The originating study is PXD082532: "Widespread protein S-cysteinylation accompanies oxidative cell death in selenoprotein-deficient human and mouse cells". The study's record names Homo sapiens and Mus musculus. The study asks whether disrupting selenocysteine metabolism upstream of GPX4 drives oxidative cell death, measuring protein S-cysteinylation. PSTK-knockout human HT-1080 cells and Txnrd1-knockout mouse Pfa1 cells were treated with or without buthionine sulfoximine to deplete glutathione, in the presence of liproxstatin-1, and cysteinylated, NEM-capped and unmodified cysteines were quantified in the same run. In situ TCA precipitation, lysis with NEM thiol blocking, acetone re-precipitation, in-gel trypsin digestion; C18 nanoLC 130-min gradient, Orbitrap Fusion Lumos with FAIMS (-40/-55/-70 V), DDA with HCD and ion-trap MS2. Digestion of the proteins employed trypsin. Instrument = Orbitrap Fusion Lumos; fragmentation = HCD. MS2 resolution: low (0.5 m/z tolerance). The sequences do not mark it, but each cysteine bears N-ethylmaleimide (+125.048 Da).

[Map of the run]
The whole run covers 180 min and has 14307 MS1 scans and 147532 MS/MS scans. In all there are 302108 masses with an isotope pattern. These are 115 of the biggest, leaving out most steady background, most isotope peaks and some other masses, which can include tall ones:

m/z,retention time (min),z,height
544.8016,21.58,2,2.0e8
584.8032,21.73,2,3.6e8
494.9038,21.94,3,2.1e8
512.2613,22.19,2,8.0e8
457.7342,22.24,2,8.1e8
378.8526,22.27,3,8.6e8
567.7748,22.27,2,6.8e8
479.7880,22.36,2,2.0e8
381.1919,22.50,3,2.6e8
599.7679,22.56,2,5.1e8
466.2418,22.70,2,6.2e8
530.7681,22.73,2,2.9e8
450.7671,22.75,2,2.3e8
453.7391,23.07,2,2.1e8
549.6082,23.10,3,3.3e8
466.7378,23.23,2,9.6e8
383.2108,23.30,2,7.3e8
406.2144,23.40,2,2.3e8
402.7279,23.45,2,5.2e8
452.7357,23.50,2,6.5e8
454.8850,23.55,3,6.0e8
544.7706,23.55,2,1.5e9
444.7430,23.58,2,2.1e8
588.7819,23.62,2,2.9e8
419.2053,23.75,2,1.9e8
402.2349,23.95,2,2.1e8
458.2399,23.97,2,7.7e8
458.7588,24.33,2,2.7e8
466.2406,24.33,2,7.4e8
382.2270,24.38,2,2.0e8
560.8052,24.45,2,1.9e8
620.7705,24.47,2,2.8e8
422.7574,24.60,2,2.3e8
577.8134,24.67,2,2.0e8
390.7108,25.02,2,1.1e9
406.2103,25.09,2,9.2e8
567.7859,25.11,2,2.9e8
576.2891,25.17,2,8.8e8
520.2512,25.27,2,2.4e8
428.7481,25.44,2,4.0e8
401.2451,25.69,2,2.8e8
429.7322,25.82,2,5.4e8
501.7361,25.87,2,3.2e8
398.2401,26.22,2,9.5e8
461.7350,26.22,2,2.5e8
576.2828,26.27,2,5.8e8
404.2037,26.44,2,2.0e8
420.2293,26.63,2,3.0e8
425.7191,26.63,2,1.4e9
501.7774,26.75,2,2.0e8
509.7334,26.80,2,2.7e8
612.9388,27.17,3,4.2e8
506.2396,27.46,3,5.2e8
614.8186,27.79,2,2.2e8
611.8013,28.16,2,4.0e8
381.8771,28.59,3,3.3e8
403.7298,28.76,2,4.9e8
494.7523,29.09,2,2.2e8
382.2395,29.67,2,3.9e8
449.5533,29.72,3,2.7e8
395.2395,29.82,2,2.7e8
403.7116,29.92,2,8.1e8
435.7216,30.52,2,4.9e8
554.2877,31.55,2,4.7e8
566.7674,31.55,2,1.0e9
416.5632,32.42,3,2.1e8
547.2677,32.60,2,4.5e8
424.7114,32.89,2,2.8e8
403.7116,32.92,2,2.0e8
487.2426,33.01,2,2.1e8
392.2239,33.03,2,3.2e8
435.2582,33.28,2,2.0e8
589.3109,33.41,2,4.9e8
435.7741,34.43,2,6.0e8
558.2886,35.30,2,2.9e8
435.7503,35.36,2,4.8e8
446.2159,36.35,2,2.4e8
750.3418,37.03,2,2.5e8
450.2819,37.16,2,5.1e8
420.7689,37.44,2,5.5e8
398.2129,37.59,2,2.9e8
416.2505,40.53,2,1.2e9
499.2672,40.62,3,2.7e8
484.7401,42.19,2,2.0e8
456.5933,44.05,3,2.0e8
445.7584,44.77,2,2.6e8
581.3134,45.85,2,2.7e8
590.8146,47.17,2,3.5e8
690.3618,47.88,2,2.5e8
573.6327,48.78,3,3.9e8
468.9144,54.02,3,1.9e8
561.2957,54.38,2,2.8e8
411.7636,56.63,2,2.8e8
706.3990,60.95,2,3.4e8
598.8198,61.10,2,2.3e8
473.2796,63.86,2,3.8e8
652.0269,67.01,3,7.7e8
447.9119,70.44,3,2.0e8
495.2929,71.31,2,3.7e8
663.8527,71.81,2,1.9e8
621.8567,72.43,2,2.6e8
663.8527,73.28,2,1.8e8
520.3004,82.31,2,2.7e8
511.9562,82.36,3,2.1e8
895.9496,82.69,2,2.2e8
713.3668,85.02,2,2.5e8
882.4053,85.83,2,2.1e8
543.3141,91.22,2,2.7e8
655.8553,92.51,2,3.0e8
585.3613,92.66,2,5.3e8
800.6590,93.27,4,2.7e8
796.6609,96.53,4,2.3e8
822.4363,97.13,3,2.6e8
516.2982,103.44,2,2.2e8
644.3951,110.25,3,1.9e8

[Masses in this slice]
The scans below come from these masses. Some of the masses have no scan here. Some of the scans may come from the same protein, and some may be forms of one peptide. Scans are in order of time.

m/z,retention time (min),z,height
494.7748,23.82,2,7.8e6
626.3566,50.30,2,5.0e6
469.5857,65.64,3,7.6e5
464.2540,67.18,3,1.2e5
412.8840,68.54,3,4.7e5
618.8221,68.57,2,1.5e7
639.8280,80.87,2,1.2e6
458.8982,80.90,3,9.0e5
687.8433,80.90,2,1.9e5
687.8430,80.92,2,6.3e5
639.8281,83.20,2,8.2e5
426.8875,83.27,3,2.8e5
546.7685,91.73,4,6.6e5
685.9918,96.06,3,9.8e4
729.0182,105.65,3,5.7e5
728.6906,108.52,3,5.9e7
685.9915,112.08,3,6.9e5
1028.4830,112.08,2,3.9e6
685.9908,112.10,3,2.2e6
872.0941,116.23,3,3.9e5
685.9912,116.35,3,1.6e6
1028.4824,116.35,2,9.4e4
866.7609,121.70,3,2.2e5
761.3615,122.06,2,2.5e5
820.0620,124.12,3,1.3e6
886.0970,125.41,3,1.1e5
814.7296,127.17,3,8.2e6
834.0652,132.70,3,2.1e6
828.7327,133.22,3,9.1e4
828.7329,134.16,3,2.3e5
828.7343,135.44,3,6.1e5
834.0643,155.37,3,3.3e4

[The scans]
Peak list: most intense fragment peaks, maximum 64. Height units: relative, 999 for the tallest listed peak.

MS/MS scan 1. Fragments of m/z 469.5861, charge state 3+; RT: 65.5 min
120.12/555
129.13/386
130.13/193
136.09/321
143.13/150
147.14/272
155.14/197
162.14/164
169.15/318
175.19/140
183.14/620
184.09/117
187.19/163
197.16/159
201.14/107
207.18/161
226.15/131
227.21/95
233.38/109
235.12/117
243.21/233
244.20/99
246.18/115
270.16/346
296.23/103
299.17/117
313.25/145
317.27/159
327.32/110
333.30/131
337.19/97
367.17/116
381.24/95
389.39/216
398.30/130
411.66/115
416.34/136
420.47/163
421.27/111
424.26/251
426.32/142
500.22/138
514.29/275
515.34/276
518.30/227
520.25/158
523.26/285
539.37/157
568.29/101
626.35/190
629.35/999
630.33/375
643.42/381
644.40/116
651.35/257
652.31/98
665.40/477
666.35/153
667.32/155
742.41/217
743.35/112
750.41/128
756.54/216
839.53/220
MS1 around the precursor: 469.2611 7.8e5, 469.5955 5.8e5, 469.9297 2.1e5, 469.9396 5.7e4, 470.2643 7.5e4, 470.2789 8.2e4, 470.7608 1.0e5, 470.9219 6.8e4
Best hit: [Acetyl]-RAPFDLFENKK 85% / something unlisted 15%
From: Heat shock protein HSP 90-beta (HSP90AB1, P08238, Homo sapiens) (or a close relative)
Identified fragments:
mz,ion
120.12,immonium F
129.13,y1-H2O
147.14,y1
270.16,b2
333.30,y5++
367.17,b3
389.39,y3
514.29,b4
518.30,y4
629.35,b5
630.33,b5 isotope
665.40,y5
666.35,y5 isotope
742.41,b6
743.35,b6 isotope

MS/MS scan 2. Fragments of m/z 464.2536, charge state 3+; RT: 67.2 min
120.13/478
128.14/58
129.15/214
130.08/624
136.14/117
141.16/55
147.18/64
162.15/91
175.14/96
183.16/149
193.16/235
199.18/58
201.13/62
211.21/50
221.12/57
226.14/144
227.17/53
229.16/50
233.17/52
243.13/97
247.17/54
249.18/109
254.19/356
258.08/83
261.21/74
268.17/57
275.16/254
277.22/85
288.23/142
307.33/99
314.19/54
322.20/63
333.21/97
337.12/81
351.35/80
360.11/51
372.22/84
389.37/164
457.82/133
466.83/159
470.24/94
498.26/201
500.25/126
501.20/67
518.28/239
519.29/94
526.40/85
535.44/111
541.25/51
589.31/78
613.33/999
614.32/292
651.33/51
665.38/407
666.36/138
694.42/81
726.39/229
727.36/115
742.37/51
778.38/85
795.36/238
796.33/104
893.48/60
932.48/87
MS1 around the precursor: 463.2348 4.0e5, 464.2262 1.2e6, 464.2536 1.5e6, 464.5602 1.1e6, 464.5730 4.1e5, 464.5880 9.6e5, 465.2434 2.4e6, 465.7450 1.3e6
Against scan 1, the neutral mass is about 16.00 Da lighter. Shared peaks include that scan's y1, y3, y4 and y5. Moved by the same mass: that scan's b2 to 254.19, b3 to 351.35, b4 to 498.26, b5 to 613.33, b6 to 726.39.
Best hit: [Delta:H(2)C(2)]-RAPFDLFENKK 85% / something unlisted 15%
From: Heat shock protein HSP 90-beta (HSP90AB1, P08238, Homo sapiens) (or a close relative)
Identified fragments:
mz,ion
120.13,immonium F
129.15,y1-H2O
130.08,y1-NH3
147.18,y1
183.16,b1
226.14,a2
254.19,b2
275.16,y2
307.33,b5++
333.21,y5++ or b3-H2O
351.35,b3
372.22,y3-NH3
389.37,y3
498.26,b4
500.25,y4-H2O
518.28,y4
519.29,y4 isotope
613.33,b5
614.32,b5 isotope
665.38,y5
666.36,y5 isotope
726.39,b6
727.36,b6 isotope
778.38,y6
893.48,y7

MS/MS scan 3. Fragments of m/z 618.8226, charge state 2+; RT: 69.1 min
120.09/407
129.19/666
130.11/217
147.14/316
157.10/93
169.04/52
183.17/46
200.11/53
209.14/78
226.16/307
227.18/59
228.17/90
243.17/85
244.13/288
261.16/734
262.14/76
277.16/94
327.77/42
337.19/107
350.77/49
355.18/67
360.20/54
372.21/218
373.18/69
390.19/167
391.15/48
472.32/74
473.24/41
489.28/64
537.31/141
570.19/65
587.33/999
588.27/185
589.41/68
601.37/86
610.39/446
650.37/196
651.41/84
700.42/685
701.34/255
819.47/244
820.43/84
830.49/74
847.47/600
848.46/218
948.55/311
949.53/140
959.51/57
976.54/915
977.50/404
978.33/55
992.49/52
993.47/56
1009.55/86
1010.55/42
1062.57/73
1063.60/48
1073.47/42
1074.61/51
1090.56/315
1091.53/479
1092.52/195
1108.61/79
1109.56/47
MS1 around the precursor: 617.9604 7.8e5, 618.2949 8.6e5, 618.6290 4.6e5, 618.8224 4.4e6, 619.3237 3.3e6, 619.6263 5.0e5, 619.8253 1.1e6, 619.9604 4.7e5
Best hit: RAPFDLFENK 99%
From: Heat shock protein HSP 90-beta (HSP90AB1, P08238, Homo sapiens) (or a close relative)
Identified fragments:
mz,ion
120.09,immonium F
129.19,a1
147.14,y1
200.11,a2
228.17,b2
243.17,y2-H2O
244.13,y2-NH3
261.16,y2
350.77,b6++
372.21,y3-H2O
390.19,y3
391.15,y3 isotope
472.32,b4
537.31,y4
587.33,b5
588.27,b5 isotope
650.37,y5
651.41,y5 isotope
700.42,b6
701.34,b6 isotope
819.47,a7
830.49,b7-NH3
847.47,b7
848.46,b7 isotope
959.51,b8-NH3
976.54,b8
977.50,b8 isotope
992.49,y8-NH3
1009.55,y8
1010.55,y8 isotope
1073.47,b9-NH3
1090.56,b9

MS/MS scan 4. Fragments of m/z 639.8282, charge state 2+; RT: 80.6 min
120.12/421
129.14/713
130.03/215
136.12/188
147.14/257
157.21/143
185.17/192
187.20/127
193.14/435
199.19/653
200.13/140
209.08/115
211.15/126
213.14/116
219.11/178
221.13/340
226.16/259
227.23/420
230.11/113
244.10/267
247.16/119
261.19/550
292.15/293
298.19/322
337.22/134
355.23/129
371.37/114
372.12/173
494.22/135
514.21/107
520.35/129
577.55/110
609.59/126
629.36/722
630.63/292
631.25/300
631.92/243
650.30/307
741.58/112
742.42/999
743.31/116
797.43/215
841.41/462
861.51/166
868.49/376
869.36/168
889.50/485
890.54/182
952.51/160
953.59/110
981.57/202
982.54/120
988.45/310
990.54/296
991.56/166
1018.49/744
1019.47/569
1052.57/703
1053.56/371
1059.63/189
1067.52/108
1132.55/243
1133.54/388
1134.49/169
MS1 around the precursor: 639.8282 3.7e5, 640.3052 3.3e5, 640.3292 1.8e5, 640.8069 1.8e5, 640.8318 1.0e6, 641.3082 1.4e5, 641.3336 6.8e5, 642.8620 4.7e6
Against scan 3, this peptide measures about 42.01 Da heavier. Recurring here: that scan's y1, y2 and y5. Moved by the same mass: scan 3's b4 to 514.21, b5 to 629.36, b6 to 742.42, b7 to 889.50, b8 to 1018.49.
Best hit: [Acetyl]-RAPFDLFENK 70% / something unlisted 30%
From: Heat shock protein HSP 90-beta (HSP90AB1, P08238, Homo sapiens) (or a close relative), if the peptide is right
Identified fragments:
mz,ion
120.12,immonium F
129.14,y1-H2O
147.14,y1
199.19,b1
261.19,y2
514.21,b4
520.35,y4-NH3
629.36,b5
650.30,y5
742.42,b6
743.31,b6 isotope
861.51,a7
889.50,b7
890.54,b7 isotope
990.54,a8
1018.49,b8
1019.47,b8 isotope
1132.55,b9

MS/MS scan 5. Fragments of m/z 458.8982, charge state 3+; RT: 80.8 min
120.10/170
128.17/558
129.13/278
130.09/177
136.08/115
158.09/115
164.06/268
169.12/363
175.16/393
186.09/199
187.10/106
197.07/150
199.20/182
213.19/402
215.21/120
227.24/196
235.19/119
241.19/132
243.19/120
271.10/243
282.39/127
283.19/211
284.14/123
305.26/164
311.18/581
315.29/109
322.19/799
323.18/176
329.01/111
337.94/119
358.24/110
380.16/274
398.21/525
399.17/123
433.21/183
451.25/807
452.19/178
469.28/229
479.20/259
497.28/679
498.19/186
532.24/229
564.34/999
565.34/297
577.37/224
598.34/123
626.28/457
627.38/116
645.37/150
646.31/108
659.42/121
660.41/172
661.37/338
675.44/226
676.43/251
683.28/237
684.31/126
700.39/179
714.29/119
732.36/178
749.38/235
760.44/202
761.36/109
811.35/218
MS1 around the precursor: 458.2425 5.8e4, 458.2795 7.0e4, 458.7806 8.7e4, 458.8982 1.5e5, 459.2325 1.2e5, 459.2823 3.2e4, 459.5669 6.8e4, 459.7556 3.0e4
Best hit: [Delta:H(2)C(2)]-HFSVEGQLEFR 85% / something unlisted 15%
From: Heat shock protein HSP 90-beta (HSP90AB1, P08238, Homo sapiens) (or a close relative)
Identified fragments:
mz,ion
120.10,immonium F
136.08,a1
158.09,y1-NH3
164.06,b1
175.16,y1
283.19,a2
311.18,b2
322.19,y2
380.16,b3-H2O
398.21,b3
399.17,b3 isotope
433.21,y3-H2O
451.25,y3
452.19,y3 isotope
469.28,a4
497.28,b4
498.19,b4 isotope
564.34,y4
565.34,y4 isotope
626.28,b5
627.38,b5 isotope
683.28,b6
684.31,b6 isotope
749.38,y6
811.35,b7

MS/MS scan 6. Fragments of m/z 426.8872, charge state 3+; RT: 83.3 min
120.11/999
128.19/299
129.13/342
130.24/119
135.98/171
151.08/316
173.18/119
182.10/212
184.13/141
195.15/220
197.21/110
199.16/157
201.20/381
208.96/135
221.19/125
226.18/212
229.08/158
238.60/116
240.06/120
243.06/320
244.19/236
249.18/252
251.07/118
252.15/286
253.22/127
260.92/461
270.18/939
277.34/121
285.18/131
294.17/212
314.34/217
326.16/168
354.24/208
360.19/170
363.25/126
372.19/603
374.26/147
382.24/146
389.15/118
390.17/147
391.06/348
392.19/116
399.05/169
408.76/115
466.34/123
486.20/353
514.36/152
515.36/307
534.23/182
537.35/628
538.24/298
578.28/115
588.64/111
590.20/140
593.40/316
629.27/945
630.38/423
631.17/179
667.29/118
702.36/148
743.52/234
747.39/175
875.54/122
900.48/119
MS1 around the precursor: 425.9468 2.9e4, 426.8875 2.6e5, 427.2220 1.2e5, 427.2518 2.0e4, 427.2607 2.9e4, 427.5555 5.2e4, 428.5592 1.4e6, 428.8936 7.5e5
Relative to scan 3, the neutral mass is about 42.01 Da heavier. The peaks in common include that scan's y2, y3 and y4. Shifted by that mass: that scan's b2 to 270.18, b4 to 514.36, b5 to 629.27.
Best hit: [Acetyl]-RAPFDLFENK 85% / something unlisted 15%
From: Heat shock protein HSP 90-beta (HSP90AB1, P08238, Homo sapiens) (or a close relative)
Identified fragments:
mz,ion
120.11,immonium F
129.13,y1-H2O
184.13,b3++
199.16,b1
243.06,y2-H2O
252.15,b2-H2O
260.92,y2
270.18,b2
326.16,y5++
390.17,y3
514.36,b4
537.35,y4
538.24,y4 isotope
629.27,b5
630.38,b5 isotope

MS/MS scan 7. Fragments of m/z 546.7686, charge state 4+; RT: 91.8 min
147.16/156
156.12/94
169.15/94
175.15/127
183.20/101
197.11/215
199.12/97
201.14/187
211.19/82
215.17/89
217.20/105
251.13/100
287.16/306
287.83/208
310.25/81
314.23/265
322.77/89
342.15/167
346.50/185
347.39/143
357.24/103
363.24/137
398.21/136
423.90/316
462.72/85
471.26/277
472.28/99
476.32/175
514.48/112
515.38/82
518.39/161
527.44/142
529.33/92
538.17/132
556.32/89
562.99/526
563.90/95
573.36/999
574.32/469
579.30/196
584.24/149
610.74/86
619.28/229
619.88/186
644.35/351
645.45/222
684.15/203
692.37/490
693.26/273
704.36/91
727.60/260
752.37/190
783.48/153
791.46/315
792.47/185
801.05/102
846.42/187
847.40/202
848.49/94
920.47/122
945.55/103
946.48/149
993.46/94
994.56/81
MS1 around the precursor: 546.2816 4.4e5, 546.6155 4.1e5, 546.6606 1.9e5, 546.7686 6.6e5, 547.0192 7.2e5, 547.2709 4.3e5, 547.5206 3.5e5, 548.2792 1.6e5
Best hit: CLELFSELAEDKENYKK 99%
From: Heat shock protein HSP 90-beta (HSP90AB1, P08238, Homo sapiens)
Identified fragments:
mz,ion
147.16,y1
201.14,a1
314.23,a2
342.15,b2
471.26,b3
472.28,b3 isotope
527.44,y8++
562.99,y9++
584.24,b4
619.28,y10++
684.15,y11++
727.60,y12++
752.37,b12++
791.46,y6-H2O
792.47,y6-H2O isotope
801.05,y13++

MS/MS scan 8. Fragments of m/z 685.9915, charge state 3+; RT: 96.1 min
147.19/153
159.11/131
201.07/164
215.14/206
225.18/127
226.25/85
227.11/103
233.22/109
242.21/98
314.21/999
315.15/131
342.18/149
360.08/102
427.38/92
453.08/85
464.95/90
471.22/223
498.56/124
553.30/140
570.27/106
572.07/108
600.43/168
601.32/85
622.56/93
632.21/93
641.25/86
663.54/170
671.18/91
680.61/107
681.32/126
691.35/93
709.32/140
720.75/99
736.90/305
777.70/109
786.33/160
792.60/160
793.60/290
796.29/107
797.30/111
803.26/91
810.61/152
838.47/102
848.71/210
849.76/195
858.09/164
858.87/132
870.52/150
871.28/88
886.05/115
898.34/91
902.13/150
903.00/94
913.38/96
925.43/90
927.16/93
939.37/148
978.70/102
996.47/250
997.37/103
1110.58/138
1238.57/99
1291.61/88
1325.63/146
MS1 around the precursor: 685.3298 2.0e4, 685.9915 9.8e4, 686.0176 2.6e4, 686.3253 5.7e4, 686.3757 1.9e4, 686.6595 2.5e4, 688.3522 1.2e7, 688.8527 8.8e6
Compared with scan 7, this peptide measures about 128.09 Da lighter. Recurring here: that scan's b2, b3 and y1. Moved by the same mass, divided by the ion's charge: that scan's y12++ to 663.54 (y11++ here), y13++ to 736.90 (y12++ here).
Best hit: CLELFSELAEDKENYK 99%
From: Heat shock protein HSP 90-beta (HSP90AB1, P08238, Homo sapiens)
Identified fragments:
mz,ion
147.19,y1
201.07,a1
314.21,a2
342.18,b2
471.22,b3
553.30,y4
663.54,y11++
681.32,y5
736.90,y12++
793.60,y13++
796.29,y6
858.09,y14++
925.43,y7
996.47,y8
997.37,y8 isotope
1238.57,y10
1325.63,y11

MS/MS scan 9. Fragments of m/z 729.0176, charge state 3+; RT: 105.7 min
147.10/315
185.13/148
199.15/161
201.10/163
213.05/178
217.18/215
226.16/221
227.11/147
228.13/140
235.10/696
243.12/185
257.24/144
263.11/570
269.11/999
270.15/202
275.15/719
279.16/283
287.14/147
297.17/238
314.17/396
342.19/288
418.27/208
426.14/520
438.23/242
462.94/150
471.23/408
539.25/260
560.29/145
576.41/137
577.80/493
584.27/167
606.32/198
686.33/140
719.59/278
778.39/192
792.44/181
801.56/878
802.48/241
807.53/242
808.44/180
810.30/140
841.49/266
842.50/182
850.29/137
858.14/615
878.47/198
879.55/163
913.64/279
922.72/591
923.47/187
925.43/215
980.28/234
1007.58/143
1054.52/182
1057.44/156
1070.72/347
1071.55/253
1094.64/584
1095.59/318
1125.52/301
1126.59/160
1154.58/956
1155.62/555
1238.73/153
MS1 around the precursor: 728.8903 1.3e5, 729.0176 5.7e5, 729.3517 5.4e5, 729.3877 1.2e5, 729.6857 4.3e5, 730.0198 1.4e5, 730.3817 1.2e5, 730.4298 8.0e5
Against scan 7, this peptide measures about 0.99 Da heavier. The peaks in common include scan 7's b2, b3, b4 and y1.
Best hit: CLELFSELAEDKEN[Deamidated]YKK 90%
From: Heat shock protein HSP 90-beta (HSP90AB1, P08238, Homo sapiens)
Identified fragments:
mz,ion
147.10,y1
201.10,a1
257.24,y2-H2O
275.15,y2
314.17,a2
342.19,b2
438.23,y3
471.23,b3
584.27,b4
792.44,y6-H2O or y13-H2O++
801.56,y13++
810.30,y6
858.14,y14++
922.72,y15++
925.43,y7
1054.52,y8
1125.52,y9
1126.59,y9 isotope
1238.73,y10

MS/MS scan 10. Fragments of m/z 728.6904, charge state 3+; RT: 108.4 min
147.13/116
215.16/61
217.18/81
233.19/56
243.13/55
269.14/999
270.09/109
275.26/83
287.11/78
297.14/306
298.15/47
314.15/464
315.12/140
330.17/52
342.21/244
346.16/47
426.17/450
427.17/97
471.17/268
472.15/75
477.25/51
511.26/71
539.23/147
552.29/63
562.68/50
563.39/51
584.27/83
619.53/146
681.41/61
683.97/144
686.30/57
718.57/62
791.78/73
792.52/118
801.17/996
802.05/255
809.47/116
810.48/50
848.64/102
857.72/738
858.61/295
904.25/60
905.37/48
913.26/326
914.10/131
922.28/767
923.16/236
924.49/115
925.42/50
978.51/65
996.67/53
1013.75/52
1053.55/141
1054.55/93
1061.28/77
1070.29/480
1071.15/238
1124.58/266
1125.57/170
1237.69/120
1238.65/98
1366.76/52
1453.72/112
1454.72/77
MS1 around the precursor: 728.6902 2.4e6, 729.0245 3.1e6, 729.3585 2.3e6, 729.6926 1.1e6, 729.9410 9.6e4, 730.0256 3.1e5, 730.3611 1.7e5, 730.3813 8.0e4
Same neutral mass as scan 7, at another charge, but 17 min later. Shared peaks include scan 7's b2, b3, b4, y1, y9++, y10++, y11++ and y13++.
Best hit: CLELFSELAEDKENYKK 99%
From: Heat shock protein HSP 90-beta (HSP90AB1, P08238, Homo sapiens)
Identified fragments:
mz,ion
147.13,y1
275.26,y2
314.15,a2
342.21,b2
471.17,b3
472.15,b3 isotope
552.29,y4
562.68,y9++
584.27,b4
619.53,y10++
681.41,y5
683.97,y11++
718.57,y12-H2O++
801.17,y13++
809.47,y6
810.48,y6 isotope
848.64,y14-H2O++
857.72,y14++
922.28,y15++
924.49,y7
925.42,y7 isotope
978.51,y16++
1053.55,y8
1054.55,y8 isotope
1124.58,y9
1125.57,y9 isotope
1237.69,y10
1238.65,y10 isotope
1366.76,y11
1453.72,y12
1454.72,y12 isotope

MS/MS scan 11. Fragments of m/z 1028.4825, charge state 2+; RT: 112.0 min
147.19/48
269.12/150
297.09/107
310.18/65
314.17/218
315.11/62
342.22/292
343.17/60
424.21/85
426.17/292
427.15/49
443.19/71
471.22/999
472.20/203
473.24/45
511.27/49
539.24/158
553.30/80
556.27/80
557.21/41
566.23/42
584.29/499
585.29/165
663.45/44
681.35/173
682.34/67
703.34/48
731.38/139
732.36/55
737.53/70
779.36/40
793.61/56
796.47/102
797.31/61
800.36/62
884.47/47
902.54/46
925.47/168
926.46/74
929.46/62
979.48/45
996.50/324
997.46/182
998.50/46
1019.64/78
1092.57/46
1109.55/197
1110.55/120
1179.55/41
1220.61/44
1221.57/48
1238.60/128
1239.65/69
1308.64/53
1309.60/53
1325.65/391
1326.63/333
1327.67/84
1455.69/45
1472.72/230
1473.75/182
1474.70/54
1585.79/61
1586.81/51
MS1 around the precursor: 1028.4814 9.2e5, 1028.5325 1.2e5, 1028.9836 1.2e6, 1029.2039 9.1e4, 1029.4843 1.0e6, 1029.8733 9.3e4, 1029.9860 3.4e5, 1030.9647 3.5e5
The same neutral mass as scan 8, in a different charge state, but 16 min later. Shared peaks include that scan's y4, y5, y6, y7, y8, y10, y11 and y13++.
Best hit: CLELFSELAEDKENYK 99%
From: Heat shock protein HSP 90-beta (HSP90AB1, P08238, Homo sapiens)
Identified fragments:
mz,ion
147.19,y1
310.18,y2
314.17,a2
342.22,b2
424.21,y3
443.19,a3
471.22,b3
472.20,b3 isotope
553.30,y4
556.27,a4
566.23,b4-H2O
584.29,b4
585.29,b4 isotope
681.35,y5
682.34,y5 isotope
703.34,a5
731.38,b5
732.36,b5 isotope
779.36,y6-NH3
793.61,y13++
796.47,y6
797.31,y6 isotope
800.36,b6-H2O
925.47,y7
926.46,y7 isotope
929.46,b7-H2O
979.48,y8-NH3
996.50,y8
997.46,y8 isotope
1019.64,precursor-H2O++
1092.57,y9-NH3
1109.55,y9
1110.55,y9 isotope
1220.61,y10-H2O
1221.57,y10-NH3
1238.60,y10
1239.65,y10 isotope
1308.64,y11-NH3
1309.60,y11-NH3 isotope
1325.65,y11
1326.63,y11 isotope
1455.69,y12-NH3
1472.72,y12
1473.75,y12 isotope
1585.79,y13
1586.81,y13 isotope

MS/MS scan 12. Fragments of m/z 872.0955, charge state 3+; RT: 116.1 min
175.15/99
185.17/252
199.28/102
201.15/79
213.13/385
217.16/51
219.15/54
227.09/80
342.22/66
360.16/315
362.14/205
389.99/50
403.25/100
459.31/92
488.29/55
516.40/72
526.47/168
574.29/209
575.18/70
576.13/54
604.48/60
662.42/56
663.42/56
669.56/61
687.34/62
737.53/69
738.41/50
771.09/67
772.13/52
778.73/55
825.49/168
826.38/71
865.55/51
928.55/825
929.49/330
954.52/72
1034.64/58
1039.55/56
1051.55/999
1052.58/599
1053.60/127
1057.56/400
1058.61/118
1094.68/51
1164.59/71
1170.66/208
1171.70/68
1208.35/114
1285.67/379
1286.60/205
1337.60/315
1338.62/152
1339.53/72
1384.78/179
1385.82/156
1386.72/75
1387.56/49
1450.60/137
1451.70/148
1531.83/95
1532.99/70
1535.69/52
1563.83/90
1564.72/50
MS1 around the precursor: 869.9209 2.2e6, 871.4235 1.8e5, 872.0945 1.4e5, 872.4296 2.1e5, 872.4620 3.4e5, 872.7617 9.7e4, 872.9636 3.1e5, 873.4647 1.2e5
Best hit: RVFIM[Oxidation]DSCDELIPEYLNFIR 99%
From: Heat shock protein HSP 90-beta (HSP90AB1, P08238, Homo sapiens)
Identified fragments:
mz,ion
175.15,y1
403.25,b3
488.29,a4
516.40,b4
526.47,y8++
662.42,y5
669.56,b10++
825.49,y6
826.38,y6 isotope
865.55,b7
954.52,y7
1051.55,y8
1052.58,y8 isotope
1164.59,y9
1337.60,b10
1338.62,b10 isotope
1450.60,b11
1451.70,b11 isotope
1563.83,b12
1564.72,b12 isotope

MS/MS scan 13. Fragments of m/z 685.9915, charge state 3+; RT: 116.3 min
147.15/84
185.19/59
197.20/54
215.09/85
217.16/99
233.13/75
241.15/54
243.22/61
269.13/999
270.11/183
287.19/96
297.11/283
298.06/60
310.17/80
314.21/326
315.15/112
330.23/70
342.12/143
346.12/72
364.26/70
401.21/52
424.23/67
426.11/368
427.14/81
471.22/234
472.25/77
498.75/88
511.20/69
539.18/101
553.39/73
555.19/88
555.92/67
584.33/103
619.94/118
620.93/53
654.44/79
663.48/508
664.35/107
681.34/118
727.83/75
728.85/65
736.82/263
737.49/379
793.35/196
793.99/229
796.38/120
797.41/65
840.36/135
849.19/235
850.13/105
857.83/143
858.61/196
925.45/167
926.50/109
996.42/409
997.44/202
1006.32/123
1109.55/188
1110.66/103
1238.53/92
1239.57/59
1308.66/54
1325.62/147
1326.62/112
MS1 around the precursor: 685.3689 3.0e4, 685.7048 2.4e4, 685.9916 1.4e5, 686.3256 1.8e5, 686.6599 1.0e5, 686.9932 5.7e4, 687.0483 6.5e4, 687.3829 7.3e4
The same precursor as scan 8, but 20 min later. The peaks in common include scan 8's y7, y8, y10, y11, y11++, y12++, y13++ and y14++.
Best hit: CLELFSELAEDKENYK 99%
From: Heat shock protein HSP 90-beta (HSP90AB1, P08238, Homo sapiens)
Identified fragments:
mz,ion
147.15,y1
310.17,y2
314.21,a2
342.12,b2
424.23,y3
471.22,b3
472.25,b3 isotope
498.75,y8++
553.39,y4
555.19,y9++
584.33,b4
619.94,y10++
654.44,y11-H2O++
663.48,y11++
681.34,y5
727.83,y12-H2O++
736.82,y12++
793.35,y13++
796.38,y6
797.41,y6 isotope
857.83,y14++
925.45,y7
926.50,y7 isotope
996.42,y8
997.44,y8 isotope
1109.55,y9
1110.66,y9 isotope
1238.53,y10
1239.57,y10 isotope
1308.66,y11-NH3
1325.62,y11
1326.62,y11 isotope

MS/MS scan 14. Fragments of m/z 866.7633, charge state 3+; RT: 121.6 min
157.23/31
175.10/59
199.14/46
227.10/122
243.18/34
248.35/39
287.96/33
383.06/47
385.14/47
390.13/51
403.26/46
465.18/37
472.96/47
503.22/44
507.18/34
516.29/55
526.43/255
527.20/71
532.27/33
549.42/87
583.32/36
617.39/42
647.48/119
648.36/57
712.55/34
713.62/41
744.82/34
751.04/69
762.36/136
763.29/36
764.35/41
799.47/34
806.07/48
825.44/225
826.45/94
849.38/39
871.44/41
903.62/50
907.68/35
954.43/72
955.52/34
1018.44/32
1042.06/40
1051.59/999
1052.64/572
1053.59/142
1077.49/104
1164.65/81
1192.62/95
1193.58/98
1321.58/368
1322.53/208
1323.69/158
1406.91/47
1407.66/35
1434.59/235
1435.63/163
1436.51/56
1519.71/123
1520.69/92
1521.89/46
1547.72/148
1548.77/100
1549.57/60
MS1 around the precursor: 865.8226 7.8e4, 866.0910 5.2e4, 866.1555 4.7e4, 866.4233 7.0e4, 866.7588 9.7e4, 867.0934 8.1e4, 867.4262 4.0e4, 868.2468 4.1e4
Against scan 12, this peptide measures about 16.00 Da lighter. Recurring here: that scan's b3, b4, y1, y6, y7, y8, y8++ and y9. Moved by the same mass: scan 12's b7 to 849.38, b10 to 1321.58, b11 to 1434.59, b12 to 1547.72.
Best hit: RVFIMDSCDELIPEYLNFIR 99%
From: Heat shock protein HSP 90-beta (HSP90AB1, P08238, Homo sapiens)
Identified fragments:
mz,ion
175.10,y1
403.26,b3
516.29,b4
526.43,y8++
532.27,y4-NH3
549.42,y4
647.48,b5
648.36,b5 isotope
762.36,b6
763.29,b6 isotope
825.44,y6
826.45,y6 isotope
849.38,b7
954.43,y7
955.52,y7 isotope
1042.06,y16++
1051.59,y8
1052.64,y8 isotope
1077.49,b8
1164.65,y9
1192.62,b9
1321.58,b10
1322.53,b10 isotope
1406.91,y11
1434.59,b11
1435.63,b11 isotope
1519.71,a12
1547.72,b12
1548.77,b12 isotope

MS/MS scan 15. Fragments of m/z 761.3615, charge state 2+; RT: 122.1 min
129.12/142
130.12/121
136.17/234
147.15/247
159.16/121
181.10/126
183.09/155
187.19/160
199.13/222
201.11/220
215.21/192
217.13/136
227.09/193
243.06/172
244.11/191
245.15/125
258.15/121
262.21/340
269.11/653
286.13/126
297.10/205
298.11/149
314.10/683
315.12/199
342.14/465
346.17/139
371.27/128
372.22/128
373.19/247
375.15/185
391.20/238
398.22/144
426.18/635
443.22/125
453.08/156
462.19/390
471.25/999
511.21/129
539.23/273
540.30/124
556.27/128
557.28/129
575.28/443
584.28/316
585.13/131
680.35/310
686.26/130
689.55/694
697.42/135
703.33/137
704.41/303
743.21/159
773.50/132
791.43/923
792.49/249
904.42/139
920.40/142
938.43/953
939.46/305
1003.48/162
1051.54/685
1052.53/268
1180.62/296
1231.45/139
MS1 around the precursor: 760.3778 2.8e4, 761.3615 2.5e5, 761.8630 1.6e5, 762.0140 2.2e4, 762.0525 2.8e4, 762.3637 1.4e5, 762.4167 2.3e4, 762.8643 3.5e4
Relative to scan 11, the neutral mass is about 534.24 Da lighter. The peaks in common include scan 11's b2, b3, b4 and y1. Shifted by that mass: scan 11's y6 to 262.21 (y2 here), y7 to 391.20 (y3 here), y8 to 462.19 (y4 here), y9 to 575.28 (y5 here), y10 to 704.41 (y6 here).
Best hit: CLELFSELAEDK 99%
From: Heat shock protein HSP 90-beta (HSP90AB1, P08238, Homo sapiens)
Identified fragments:
mz,ion
129.12,y1-H2O
147.15,y1
201.11,a1
244.11,y2-H2O
262.21,y2
314.10,a2
342.14,b2
373.19,y3-H2O
391.20,y3
443.22,a3
462.19,y4
471.25,b3
556.27,a4
557.28,y5-H2O
575.28,y5
584.28,b4
585.13,b4 isotope
703.33,a5
704.41,y6
791.43,y7
792.49,y7 isotope
938.43,y8
939.46,y8 isotope
1051.54,y9
1052.53,y9 isotope
1180.62,y10

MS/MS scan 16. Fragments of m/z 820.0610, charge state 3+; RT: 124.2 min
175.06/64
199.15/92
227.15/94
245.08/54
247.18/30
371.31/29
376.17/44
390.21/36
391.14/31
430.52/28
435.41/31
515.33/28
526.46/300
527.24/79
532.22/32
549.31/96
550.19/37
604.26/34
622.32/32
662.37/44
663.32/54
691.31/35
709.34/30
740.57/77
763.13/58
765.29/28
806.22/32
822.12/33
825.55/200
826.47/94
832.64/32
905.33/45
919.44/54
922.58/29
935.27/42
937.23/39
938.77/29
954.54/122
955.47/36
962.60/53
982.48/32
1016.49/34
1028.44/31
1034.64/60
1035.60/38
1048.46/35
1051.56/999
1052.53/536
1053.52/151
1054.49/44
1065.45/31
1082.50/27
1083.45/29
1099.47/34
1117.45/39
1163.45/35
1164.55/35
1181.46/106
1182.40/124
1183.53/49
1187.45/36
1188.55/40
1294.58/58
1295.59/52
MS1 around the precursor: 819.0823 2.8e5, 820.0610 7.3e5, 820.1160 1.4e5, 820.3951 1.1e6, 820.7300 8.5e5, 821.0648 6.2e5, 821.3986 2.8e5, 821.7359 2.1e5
Relative to scan 12, the neutral mass is about 156.10 Da lighter. Recurring here: that scan's y1, y5, y6, y7, y8 and y8++. Moved by the same mass: that scan's b3 to 247.18 (b2 here), b7 to 709.34 (b6 here), b10 to 1181.46 (b9 here), b11 to 1294.58 (b10 here).
Best hit: VFIM[Oxidation]DSCDELIPEYLNFIR 99%
From: Heat shock protein HSP 90-beta (HSP90AB1, P08238, Homo sapiens)
Identified fragments:
mz,ion
175.06,y1
247.18,b2
435.41,y3
526.46,y8++
549.31,y4
550.19,y4 isotope
604.26,b5-H2O
622.32,b5
662.37,y5
691.31,b6-H2O
709.34,b6
825.55,y6
826.47,y6 isotope
954.54,y7
1051.56,y8
1052.53,y8 isotope
1163.45,b9-H2O
1181.46,b9
1294.58,b10
1295.59,b10 isotope

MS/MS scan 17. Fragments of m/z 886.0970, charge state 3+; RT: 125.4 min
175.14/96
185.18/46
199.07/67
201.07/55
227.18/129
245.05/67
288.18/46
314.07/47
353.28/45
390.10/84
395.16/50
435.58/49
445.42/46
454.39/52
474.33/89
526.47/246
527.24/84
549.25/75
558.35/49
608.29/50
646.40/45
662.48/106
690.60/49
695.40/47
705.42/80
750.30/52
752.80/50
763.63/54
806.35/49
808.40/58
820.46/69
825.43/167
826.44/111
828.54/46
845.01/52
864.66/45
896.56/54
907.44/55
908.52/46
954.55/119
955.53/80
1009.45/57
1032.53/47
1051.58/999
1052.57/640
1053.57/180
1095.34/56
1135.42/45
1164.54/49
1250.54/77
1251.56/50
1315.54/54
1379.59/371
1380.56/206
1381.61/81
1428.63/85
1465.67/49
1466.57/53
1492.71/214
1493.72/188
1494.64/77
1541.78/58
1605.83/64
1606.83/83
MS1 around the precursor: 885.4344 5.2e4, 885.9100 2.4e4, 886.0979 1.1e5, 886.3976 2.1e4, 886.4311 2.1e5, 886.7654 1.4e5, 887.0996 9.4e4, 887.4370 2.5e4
Against scan 12, this peptide measures about 42.00 Da heavier. The peaks in common include scan 12's y1, y5, y6, y7, y8, y8++ and y9. Shifted by that mass, divided by the ion's charge: scan 12's b3 to 445.42, b4 to 558.35, b7 to 907.44, b10 to 1379.59, b10++ to 690.60.
Best hit: [Acetyl]-RVFIM[Oxidation]DSCDELIPEYLNFIR 80% / something unlisted 20%
From: Heat shock protein HSP 90-beta (HSP90AB1, P08238, Homo sapiens), if the peptide is right
Identified fragments:
mz,ion
175.14,y1
199.07,b1
288.18,y2
353.28,b5++
445.42,b3
454.39,b7++
526.47,y8++
549.25,y4
558.35,b4
662.48,y5
690.60,b10++
705.42,b5
808.40,y6-NH3
820.46,b6
825.43,y6
826.44,y6 isotope
907.44,b7
954.55,y7
955.53,y7 isotope
1051.58,y8
1052.57,y8 isotope
1135.42,b8
1164.54,y9
1250.54,b9
1251.56,b9 isotope
1379.59,b10
1380.56,b10 isotope
1492.71,b11
1493.72,b11 isotope
1605.83,b12

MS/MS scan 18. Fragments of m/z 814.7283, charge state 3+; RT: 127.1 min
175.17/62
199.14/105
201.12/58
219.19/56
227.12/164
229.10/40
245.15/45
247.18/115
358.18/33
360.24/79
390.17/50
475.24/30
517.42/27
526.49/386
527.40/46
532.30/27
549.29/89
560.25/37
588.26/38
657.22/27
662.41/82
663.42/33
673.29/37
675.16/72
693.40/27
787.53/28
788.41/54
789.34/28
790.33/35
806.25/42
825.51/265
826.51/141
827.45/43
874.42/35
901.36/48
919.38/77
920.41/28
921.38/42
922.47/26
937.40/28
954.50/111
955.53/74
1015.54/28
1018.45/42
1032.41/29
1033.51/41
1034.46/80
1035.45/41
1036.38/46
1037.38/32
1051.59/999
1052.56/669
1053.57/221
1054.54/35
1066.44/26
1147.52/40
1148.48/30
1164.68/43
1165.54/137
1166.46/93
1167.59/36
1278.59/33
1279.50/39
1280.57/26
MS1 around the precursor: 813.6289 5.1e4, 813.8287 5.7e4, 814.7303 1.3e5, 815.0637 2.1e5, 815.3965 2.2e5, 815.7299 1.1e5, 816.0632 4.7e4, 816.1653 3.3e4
Against scan 16, this peptide measures about 16.00 Da lighter. Recurring here: that scan's b2, y1, y4, y5, y6, y7, y8 and y8++. Moved by the same mass: scan 16's b6 to 693.40, b9 to 1165.54, b10 to 1278.59.
Best hit: VFIMDSCDELIPEYLNFIR 99%
From: Heat shock protein HSP 90-beta (HSP90AB1, P08238, Homo sapiens)
Identified fragments:
mz,ion
175.17,y1
219.19,a2
247.18,b2
360.24,b3
526.49,y8++
532.30,y4-NH3
549.29,y4
662.41,y5
663.42,y5 isotope
693.40,b6
825.51,y6
826.51,y6 isotope
921.38,b7
922.47,b7 isotope
954.50,y7
955.53,y7 isotope
1018.45,b8-H2O
1036.38,b8
1037.38,b8 isotope
1051.59,y8
1052.56,y8 isotope
1147.52,b9-H2O
1148.48,b9-H2O isotope
1164.68,y9
1165.54,b9
1166.46,b9 isotope
1278.59,b10

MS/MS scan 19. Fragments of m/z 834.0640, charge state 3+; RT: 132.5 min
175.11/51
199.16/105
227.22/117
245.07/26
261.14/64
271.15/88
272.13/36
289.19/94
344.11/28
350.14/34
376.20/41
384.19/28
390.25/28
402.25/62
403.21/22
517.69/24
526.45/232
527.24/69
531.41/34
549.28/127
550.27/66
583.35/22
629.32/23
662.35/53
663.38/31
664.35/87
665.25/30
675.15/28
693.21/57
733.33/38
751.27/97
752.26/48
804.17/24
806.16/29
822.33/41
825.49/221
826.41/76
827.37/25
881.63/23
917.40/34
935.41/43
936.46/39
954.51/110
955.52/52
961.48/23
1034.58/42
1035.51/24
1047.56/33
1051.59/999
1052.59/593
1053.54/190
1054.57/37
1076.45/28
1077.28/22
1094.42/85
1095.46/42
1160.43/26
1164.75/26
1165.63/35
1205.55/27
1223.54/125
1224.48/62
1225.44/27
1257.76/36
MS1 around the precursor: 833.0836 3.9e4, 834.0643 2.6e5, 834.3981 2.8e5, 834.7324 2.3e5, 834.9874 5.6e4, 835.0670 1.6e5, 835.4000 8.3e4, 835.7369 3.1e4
Relative to scan 16, this peptide measures about 42.01 Da heavier. Recurring here: that scan's y1, y5, y6, y7, y8 and y8++. Moved by the same mass: scan 16's b2 to 289.19, b5 to 664.35, b6 to 751.27, b9 to 1223.54.
Best hit: [Acetyl]-VFIM[Oxidation]DSCDELIPEYLNFIR 85% / something unlisted 15%
From: Heat shock protein HSP 90-beta (HSP90AB1, P08238, Homo sapiens)
Identified fragments:
mz,ion
175.11,y1
261.14,a2
271.15,b2-H2O or y2-NH3
289.19,b2
384.19,b3-H2O
402.25,b3
403.21,b3 isotope
526.45,y8++
549.28,y4 or b4
662.35,y5
664.35,b5
665.25,b5 isotope
733.33,b6-H2O
751.27,b6
752.26,b6 isotope
825.49,y6
826.41,y6 isotope
954.51,y7
955.52,y7 isotope
961.48,b7-H2O
1034.58,y8-NH3
1035.51,y8-NH3 isotope
1051.59,y8
1052.59,y8 isotope
1076.45,b8-H2O
1077.28,b8-H2O isotope
1094.42,b8
1095.46,b8 isotope
1164.75,y9
1223.54,b9
1224.48,b9 isotope

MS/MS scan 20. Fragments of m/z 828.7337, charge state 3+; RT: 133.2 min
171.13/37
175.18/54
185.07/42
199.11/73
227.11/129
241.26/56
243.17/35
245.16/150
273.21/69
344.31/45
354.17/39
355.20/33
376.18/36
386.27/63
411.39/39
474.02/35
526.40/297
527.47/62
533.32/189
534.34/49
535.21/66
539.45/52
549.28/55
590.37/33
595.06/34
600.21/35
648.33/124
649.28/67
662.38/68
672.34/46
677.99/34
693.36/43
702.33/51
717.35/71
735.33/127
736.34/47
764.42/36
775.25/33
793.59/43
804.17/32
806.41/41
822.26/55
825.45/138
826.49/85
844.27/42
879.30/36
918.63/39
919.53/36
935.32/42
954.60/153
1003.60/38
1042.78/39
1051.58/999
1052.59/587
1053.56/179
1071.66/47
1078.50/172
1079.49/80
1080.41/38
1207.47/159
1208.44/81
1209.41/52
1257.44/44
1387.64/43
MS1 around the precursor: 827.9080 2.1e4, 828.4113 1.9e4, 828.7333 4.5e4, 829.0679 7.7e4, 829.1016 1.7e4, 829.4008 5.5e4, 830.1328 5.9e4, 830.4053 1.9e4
Against scan 16, the neutral mass is about 26.02 Da heavier. Shared peaks include that scan's y1, y4, y5, y6, y7, y8 and y8++. Moved by the same mass: scan 16's b2 to 273.21, b5 to 648.33, b6 to 735.33, b9 to 1207.47.
Best hit: [Delta:H(2)C(2)]-VFIM[Oxidation]DSCDELIPEYLNFIR 90%
From: Heat shock protein HSP 90-beta (HSP90AB1, P08238, Homo sapiens)
Identified fragments:
mz,ion
175.18,y1
245.16,a2
273.21,b2
386.27,b3
526.40,y8++
533.32,b4
534.34,b4 isotope
549.28,y4
648.33,b5
649.28,b5 isotope
662.38,y5
735.33,b6
736.34,b6 isotope
825.45,y6
826.49,y6 isotope
954.60,y7
1051.58,y8
1052.59,y8 isotope
1078.50,b8
1079.49,b8 isotope
1207.47,b9
1208.44,b9 isotope

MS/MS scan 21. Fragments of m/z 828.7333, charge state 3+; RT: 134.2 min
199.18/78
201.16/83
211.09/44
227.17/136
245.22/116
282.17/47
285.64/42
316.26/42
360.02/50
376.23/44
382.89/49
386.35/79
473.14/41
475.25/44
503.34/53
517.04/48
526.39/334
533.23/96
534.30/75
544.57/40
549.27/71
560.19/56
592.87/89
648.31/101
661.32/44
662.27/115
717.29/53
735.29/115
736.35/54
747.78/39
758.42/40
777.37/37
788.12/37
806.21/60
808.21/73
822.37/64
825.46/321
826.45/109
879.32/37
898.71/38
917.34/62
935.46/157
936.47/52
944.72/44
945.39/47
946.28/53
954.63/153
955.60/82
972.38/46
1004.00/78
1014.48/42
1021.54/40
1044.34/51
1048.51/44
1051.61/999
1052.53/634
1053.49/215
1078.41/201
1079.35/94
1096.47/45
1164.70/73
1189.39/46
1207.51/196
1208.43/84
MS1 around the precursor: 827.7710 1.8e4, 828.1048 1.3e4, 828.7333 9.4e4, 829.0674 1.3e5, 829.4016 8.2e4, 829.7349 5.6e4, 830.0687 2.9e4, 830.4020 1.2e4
Same precursor as scan 20. The peaks in common include scan 20's b8, b9, y4, y5, y6, y7, y8 and y8++.
Best hit: [Delta:H(2)C(2)]-VFIM[Oxidation]DSCDELIPEYLNFIR 85% / something unlisted 15%
From: Heat shock protein HSP 90-beta (HSP90AB1, P08238, Homo sapiens)
Identified fragments:
mz,ion
245.22,a2
386.35,b3
526.39,y8++
533.23,b4
549.27,y4
648.31,b5
662.27,y5
735.29,b6
736.35,b6 isotope
825.46,y6
826.45,y6 isotope
935.46,a7
945.39,b7-H2O
954.63,y7
955.60,y7 isotope
1051.61,y8
1052.53,y8 isotope
1078.41,b8
1079.35,b8 isotope
1164.70,y9
1207.51,b9
1208.43,b9 isotope

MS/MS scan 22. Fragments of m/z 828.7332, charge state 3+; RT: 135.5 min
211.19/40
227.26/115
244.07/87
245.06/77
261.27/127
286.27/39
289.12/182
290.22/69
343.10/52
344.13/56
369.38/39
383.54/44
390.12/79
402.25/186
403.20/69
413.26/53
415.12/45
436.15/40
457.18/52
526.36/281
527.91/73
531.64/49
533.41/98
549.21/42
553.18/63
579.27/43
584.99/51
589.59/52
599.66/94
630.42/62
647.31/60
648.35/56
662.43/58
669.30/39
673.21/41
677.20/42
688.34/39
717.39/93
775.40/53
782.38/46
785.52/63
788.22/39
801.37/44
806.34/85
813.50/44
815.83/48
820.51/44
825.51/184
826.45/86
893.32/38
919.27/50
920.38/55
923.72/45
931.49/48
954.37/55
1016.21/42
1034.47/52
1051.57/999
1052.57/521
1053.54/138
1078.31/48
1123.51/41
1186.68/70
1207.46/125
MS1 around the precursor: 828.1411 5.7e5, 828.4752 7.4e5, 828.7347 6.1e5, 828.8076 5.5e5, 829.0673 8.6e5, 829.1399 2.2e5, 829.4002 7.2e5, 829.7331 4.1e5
Against scan 19, the neutral mass is about 15.99 Da lighter. Shared peaks include scan 19's b2, b3, y5, y6, y8 and y8++. Moved by the same mass: that scan's b9 to 1207.46.
Best hit: [Acetyl]-VFIMDSCDELIPEYLNFIR 85% / something unlisted 15%
From: Heat shock protein HSP 90-beta (HSP90AB1, P08238, Homo sapiens)
Identified fragments:
mz,ion
261.27,a2
289.12,b2
402.25,b3
403.20,b3 isotope
413.26,y6++
526.36,y8++
533.41,b4
662.43,y5
717.39,b11++ or b6-H2O
825.51,y6
826.45,y6 isotope
1051.57,y8
1052.57,y8 isotope
1207.46,b9

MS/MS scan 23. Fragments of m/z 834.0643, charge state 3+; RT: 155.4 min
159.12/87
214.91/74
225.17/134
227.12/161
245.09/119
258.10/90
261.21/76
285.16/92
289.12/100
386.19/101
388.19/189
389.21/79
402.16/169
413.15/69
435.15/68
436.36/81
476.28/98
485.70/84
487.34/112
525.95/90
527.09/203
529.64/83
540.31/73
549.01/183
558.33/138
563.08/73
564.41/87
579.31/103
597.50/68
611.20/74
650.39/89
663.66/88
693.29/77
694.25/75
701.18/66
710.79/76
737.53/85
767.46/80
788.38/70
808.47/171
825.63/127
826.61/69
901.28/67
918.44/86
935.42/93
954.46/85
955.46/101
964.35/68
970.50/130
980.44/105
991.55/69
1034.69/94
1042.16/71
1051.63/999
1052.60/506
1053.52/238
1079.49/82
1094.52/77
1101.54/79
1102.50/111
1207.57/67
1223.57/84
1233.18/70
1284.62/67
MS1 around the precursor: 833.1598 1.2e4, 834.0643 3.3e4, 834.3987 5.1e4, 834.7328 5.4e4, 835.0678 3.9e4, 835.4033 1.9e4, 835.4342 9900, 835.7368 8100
The same precursor as scan 19, but 23 min later. The peaks in common include that scan's b2, b3, b8, b9, y6, y7 and y8.
Best hit: [Acetyl]-VFIM[Oxidation]DSCDELIPEYLNFIR 85% / something unlisted 15%
From: Heat shock protein HSP 90-beta (HSP90AB1, P08238, Homo sapiens)
Identified fragments:
mz,ion
261.21,a2
289.12,b2
402.16,b3
413.15,y6++
435.15,y3
549.01,b4 or y4
808.47,y6-NH3
825.63,y6
826.61,y6 isotope
954.46,y7
1051.63,y8
1052.60,y8 isotope
1094.52,b8
1223.57,b9

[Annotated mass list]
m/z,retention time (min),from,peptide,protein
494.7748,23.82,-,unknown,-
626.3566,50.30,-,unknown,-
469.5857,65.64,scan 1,[Acetyl]-RAPFDLFENKK,HSP90AB1 (or a close relative)
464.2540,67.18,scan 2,[Delta:H(2)C(2)]-RAPFDLFENKK,HSP90AB1 (or a close relative)
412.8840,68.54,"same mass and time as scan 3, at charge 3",RAPFDLFENK,HSP90AB1 (or a close relative)
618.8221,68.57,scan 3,RAPFDLFENK,HSP90AB1 (or a close relative)
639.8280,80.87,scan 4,[Acetyl]-RAPFDLFENK (uncertain),"HSP90AB1 (or a close relative), if the peptide is right"
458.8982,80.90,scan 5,[Delta:H(2)C(2)]-HFSVEGQLEFR,HSP90AB1 (or a close relative)
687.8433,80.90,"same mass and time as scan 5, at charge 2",[Delta:H(2)C(2)]-HFSVEGQLEFR,HSP90AB1 (or a close relative)
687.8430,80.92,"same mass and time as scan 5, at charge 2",[Delta:H(2)C(2)]-HFSVEGQLEFR,HSP90AB1 (or a close relative)
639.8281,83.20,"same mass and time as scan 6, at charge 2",[Acetyl]-RAPFDLFENK,HSP90AB1 (or a close relative)
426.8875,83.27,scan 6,[Acetyl]-RAPFDLFENK,HSP90AB1 (or a close relative)
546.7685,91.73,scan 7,CLELFSELAEDKENYKK,HSP90AB1
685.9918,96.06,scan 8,CLELFSELAEDKENYK,HSP90AB1
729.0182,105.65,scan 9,CLELFSELAEDKEN[Deamidated]YKK,HSP90AB1
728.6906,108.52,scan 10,CLELFSELAEDKENYKK,HSP90AB1
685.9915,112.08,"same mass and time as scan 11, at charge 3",CLELFSELAEDKENYK,HSP90AB1
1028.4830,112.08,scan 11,CLELFSELAEDKENYK,HSP90AB1
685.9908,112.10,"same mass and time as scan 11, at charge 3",CLELFSELAEDKENYK,HSP90AB1
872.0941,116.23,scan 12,RVFIM[Oxidation]DSCDELIPEYLNFIR,HSP90AB1
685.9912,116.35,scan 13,CLELFSELAEDKENYK,HSP90AB1
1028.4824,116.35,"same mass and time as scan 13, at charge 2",CLELFSELAEDKENYK,HSP90AB1
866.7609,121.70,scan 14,RVFIMDSCDELIPEYLNFIR,HSP90AB1
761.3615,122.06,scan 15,CLELFSELAEDK,HSP90AB1
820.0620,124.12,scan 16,VFIM[Oxidation]DSCDELIPEYLNFIR,HSP90AB1
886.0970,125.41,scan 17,[Acetyl]-RVFIM[Oxidation]DSCDELIPEYLNFIR (uncertain),"HSP90AB1, if the peptide is right"
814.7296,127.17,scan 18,VFIMDSCDELIPEYLNFIR,HSP90AB1
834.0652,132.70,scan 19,[Acetyl]-VFIM[Oxidation]DSCDELIPEYLNFIR,HSP90AB1
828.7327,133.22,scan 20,[Delta:H(2)C(2)]-VFIM[Oxidation]DSCDELIPEYLNFIR,HSP90AB1
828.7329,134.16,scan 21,[Delta:H(2)C(2)]-VFIM[Oxidation]DSCDELIPEYLNFIR,HSP90AB1
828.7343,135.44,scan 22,[Acetyl]-VFIMDSCDELIPEYLNFIR,HSP90AB1
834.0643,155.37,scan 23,[Acetyl]-VFIM[Oxidation]DSCDELIPEYLNFIR,HSP90AB1

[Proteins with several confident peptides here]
- Scans 1, 2, 3, 5, 6, 7, 8, 9, 10, 11, 12, 13, 14, 15, 16, 18, 19, 20, 21, 22 and 23: 8 peptides of Heat shock protein HSP 90-beta (HSP90AB1, P08238, Homo sapiens). These scans cover residues 320-330, 338-348, 359-378 and 412-428 of its 724 residues. 3 of the peptides could also come from a close relative. Scans 4 and 17 may belong here too.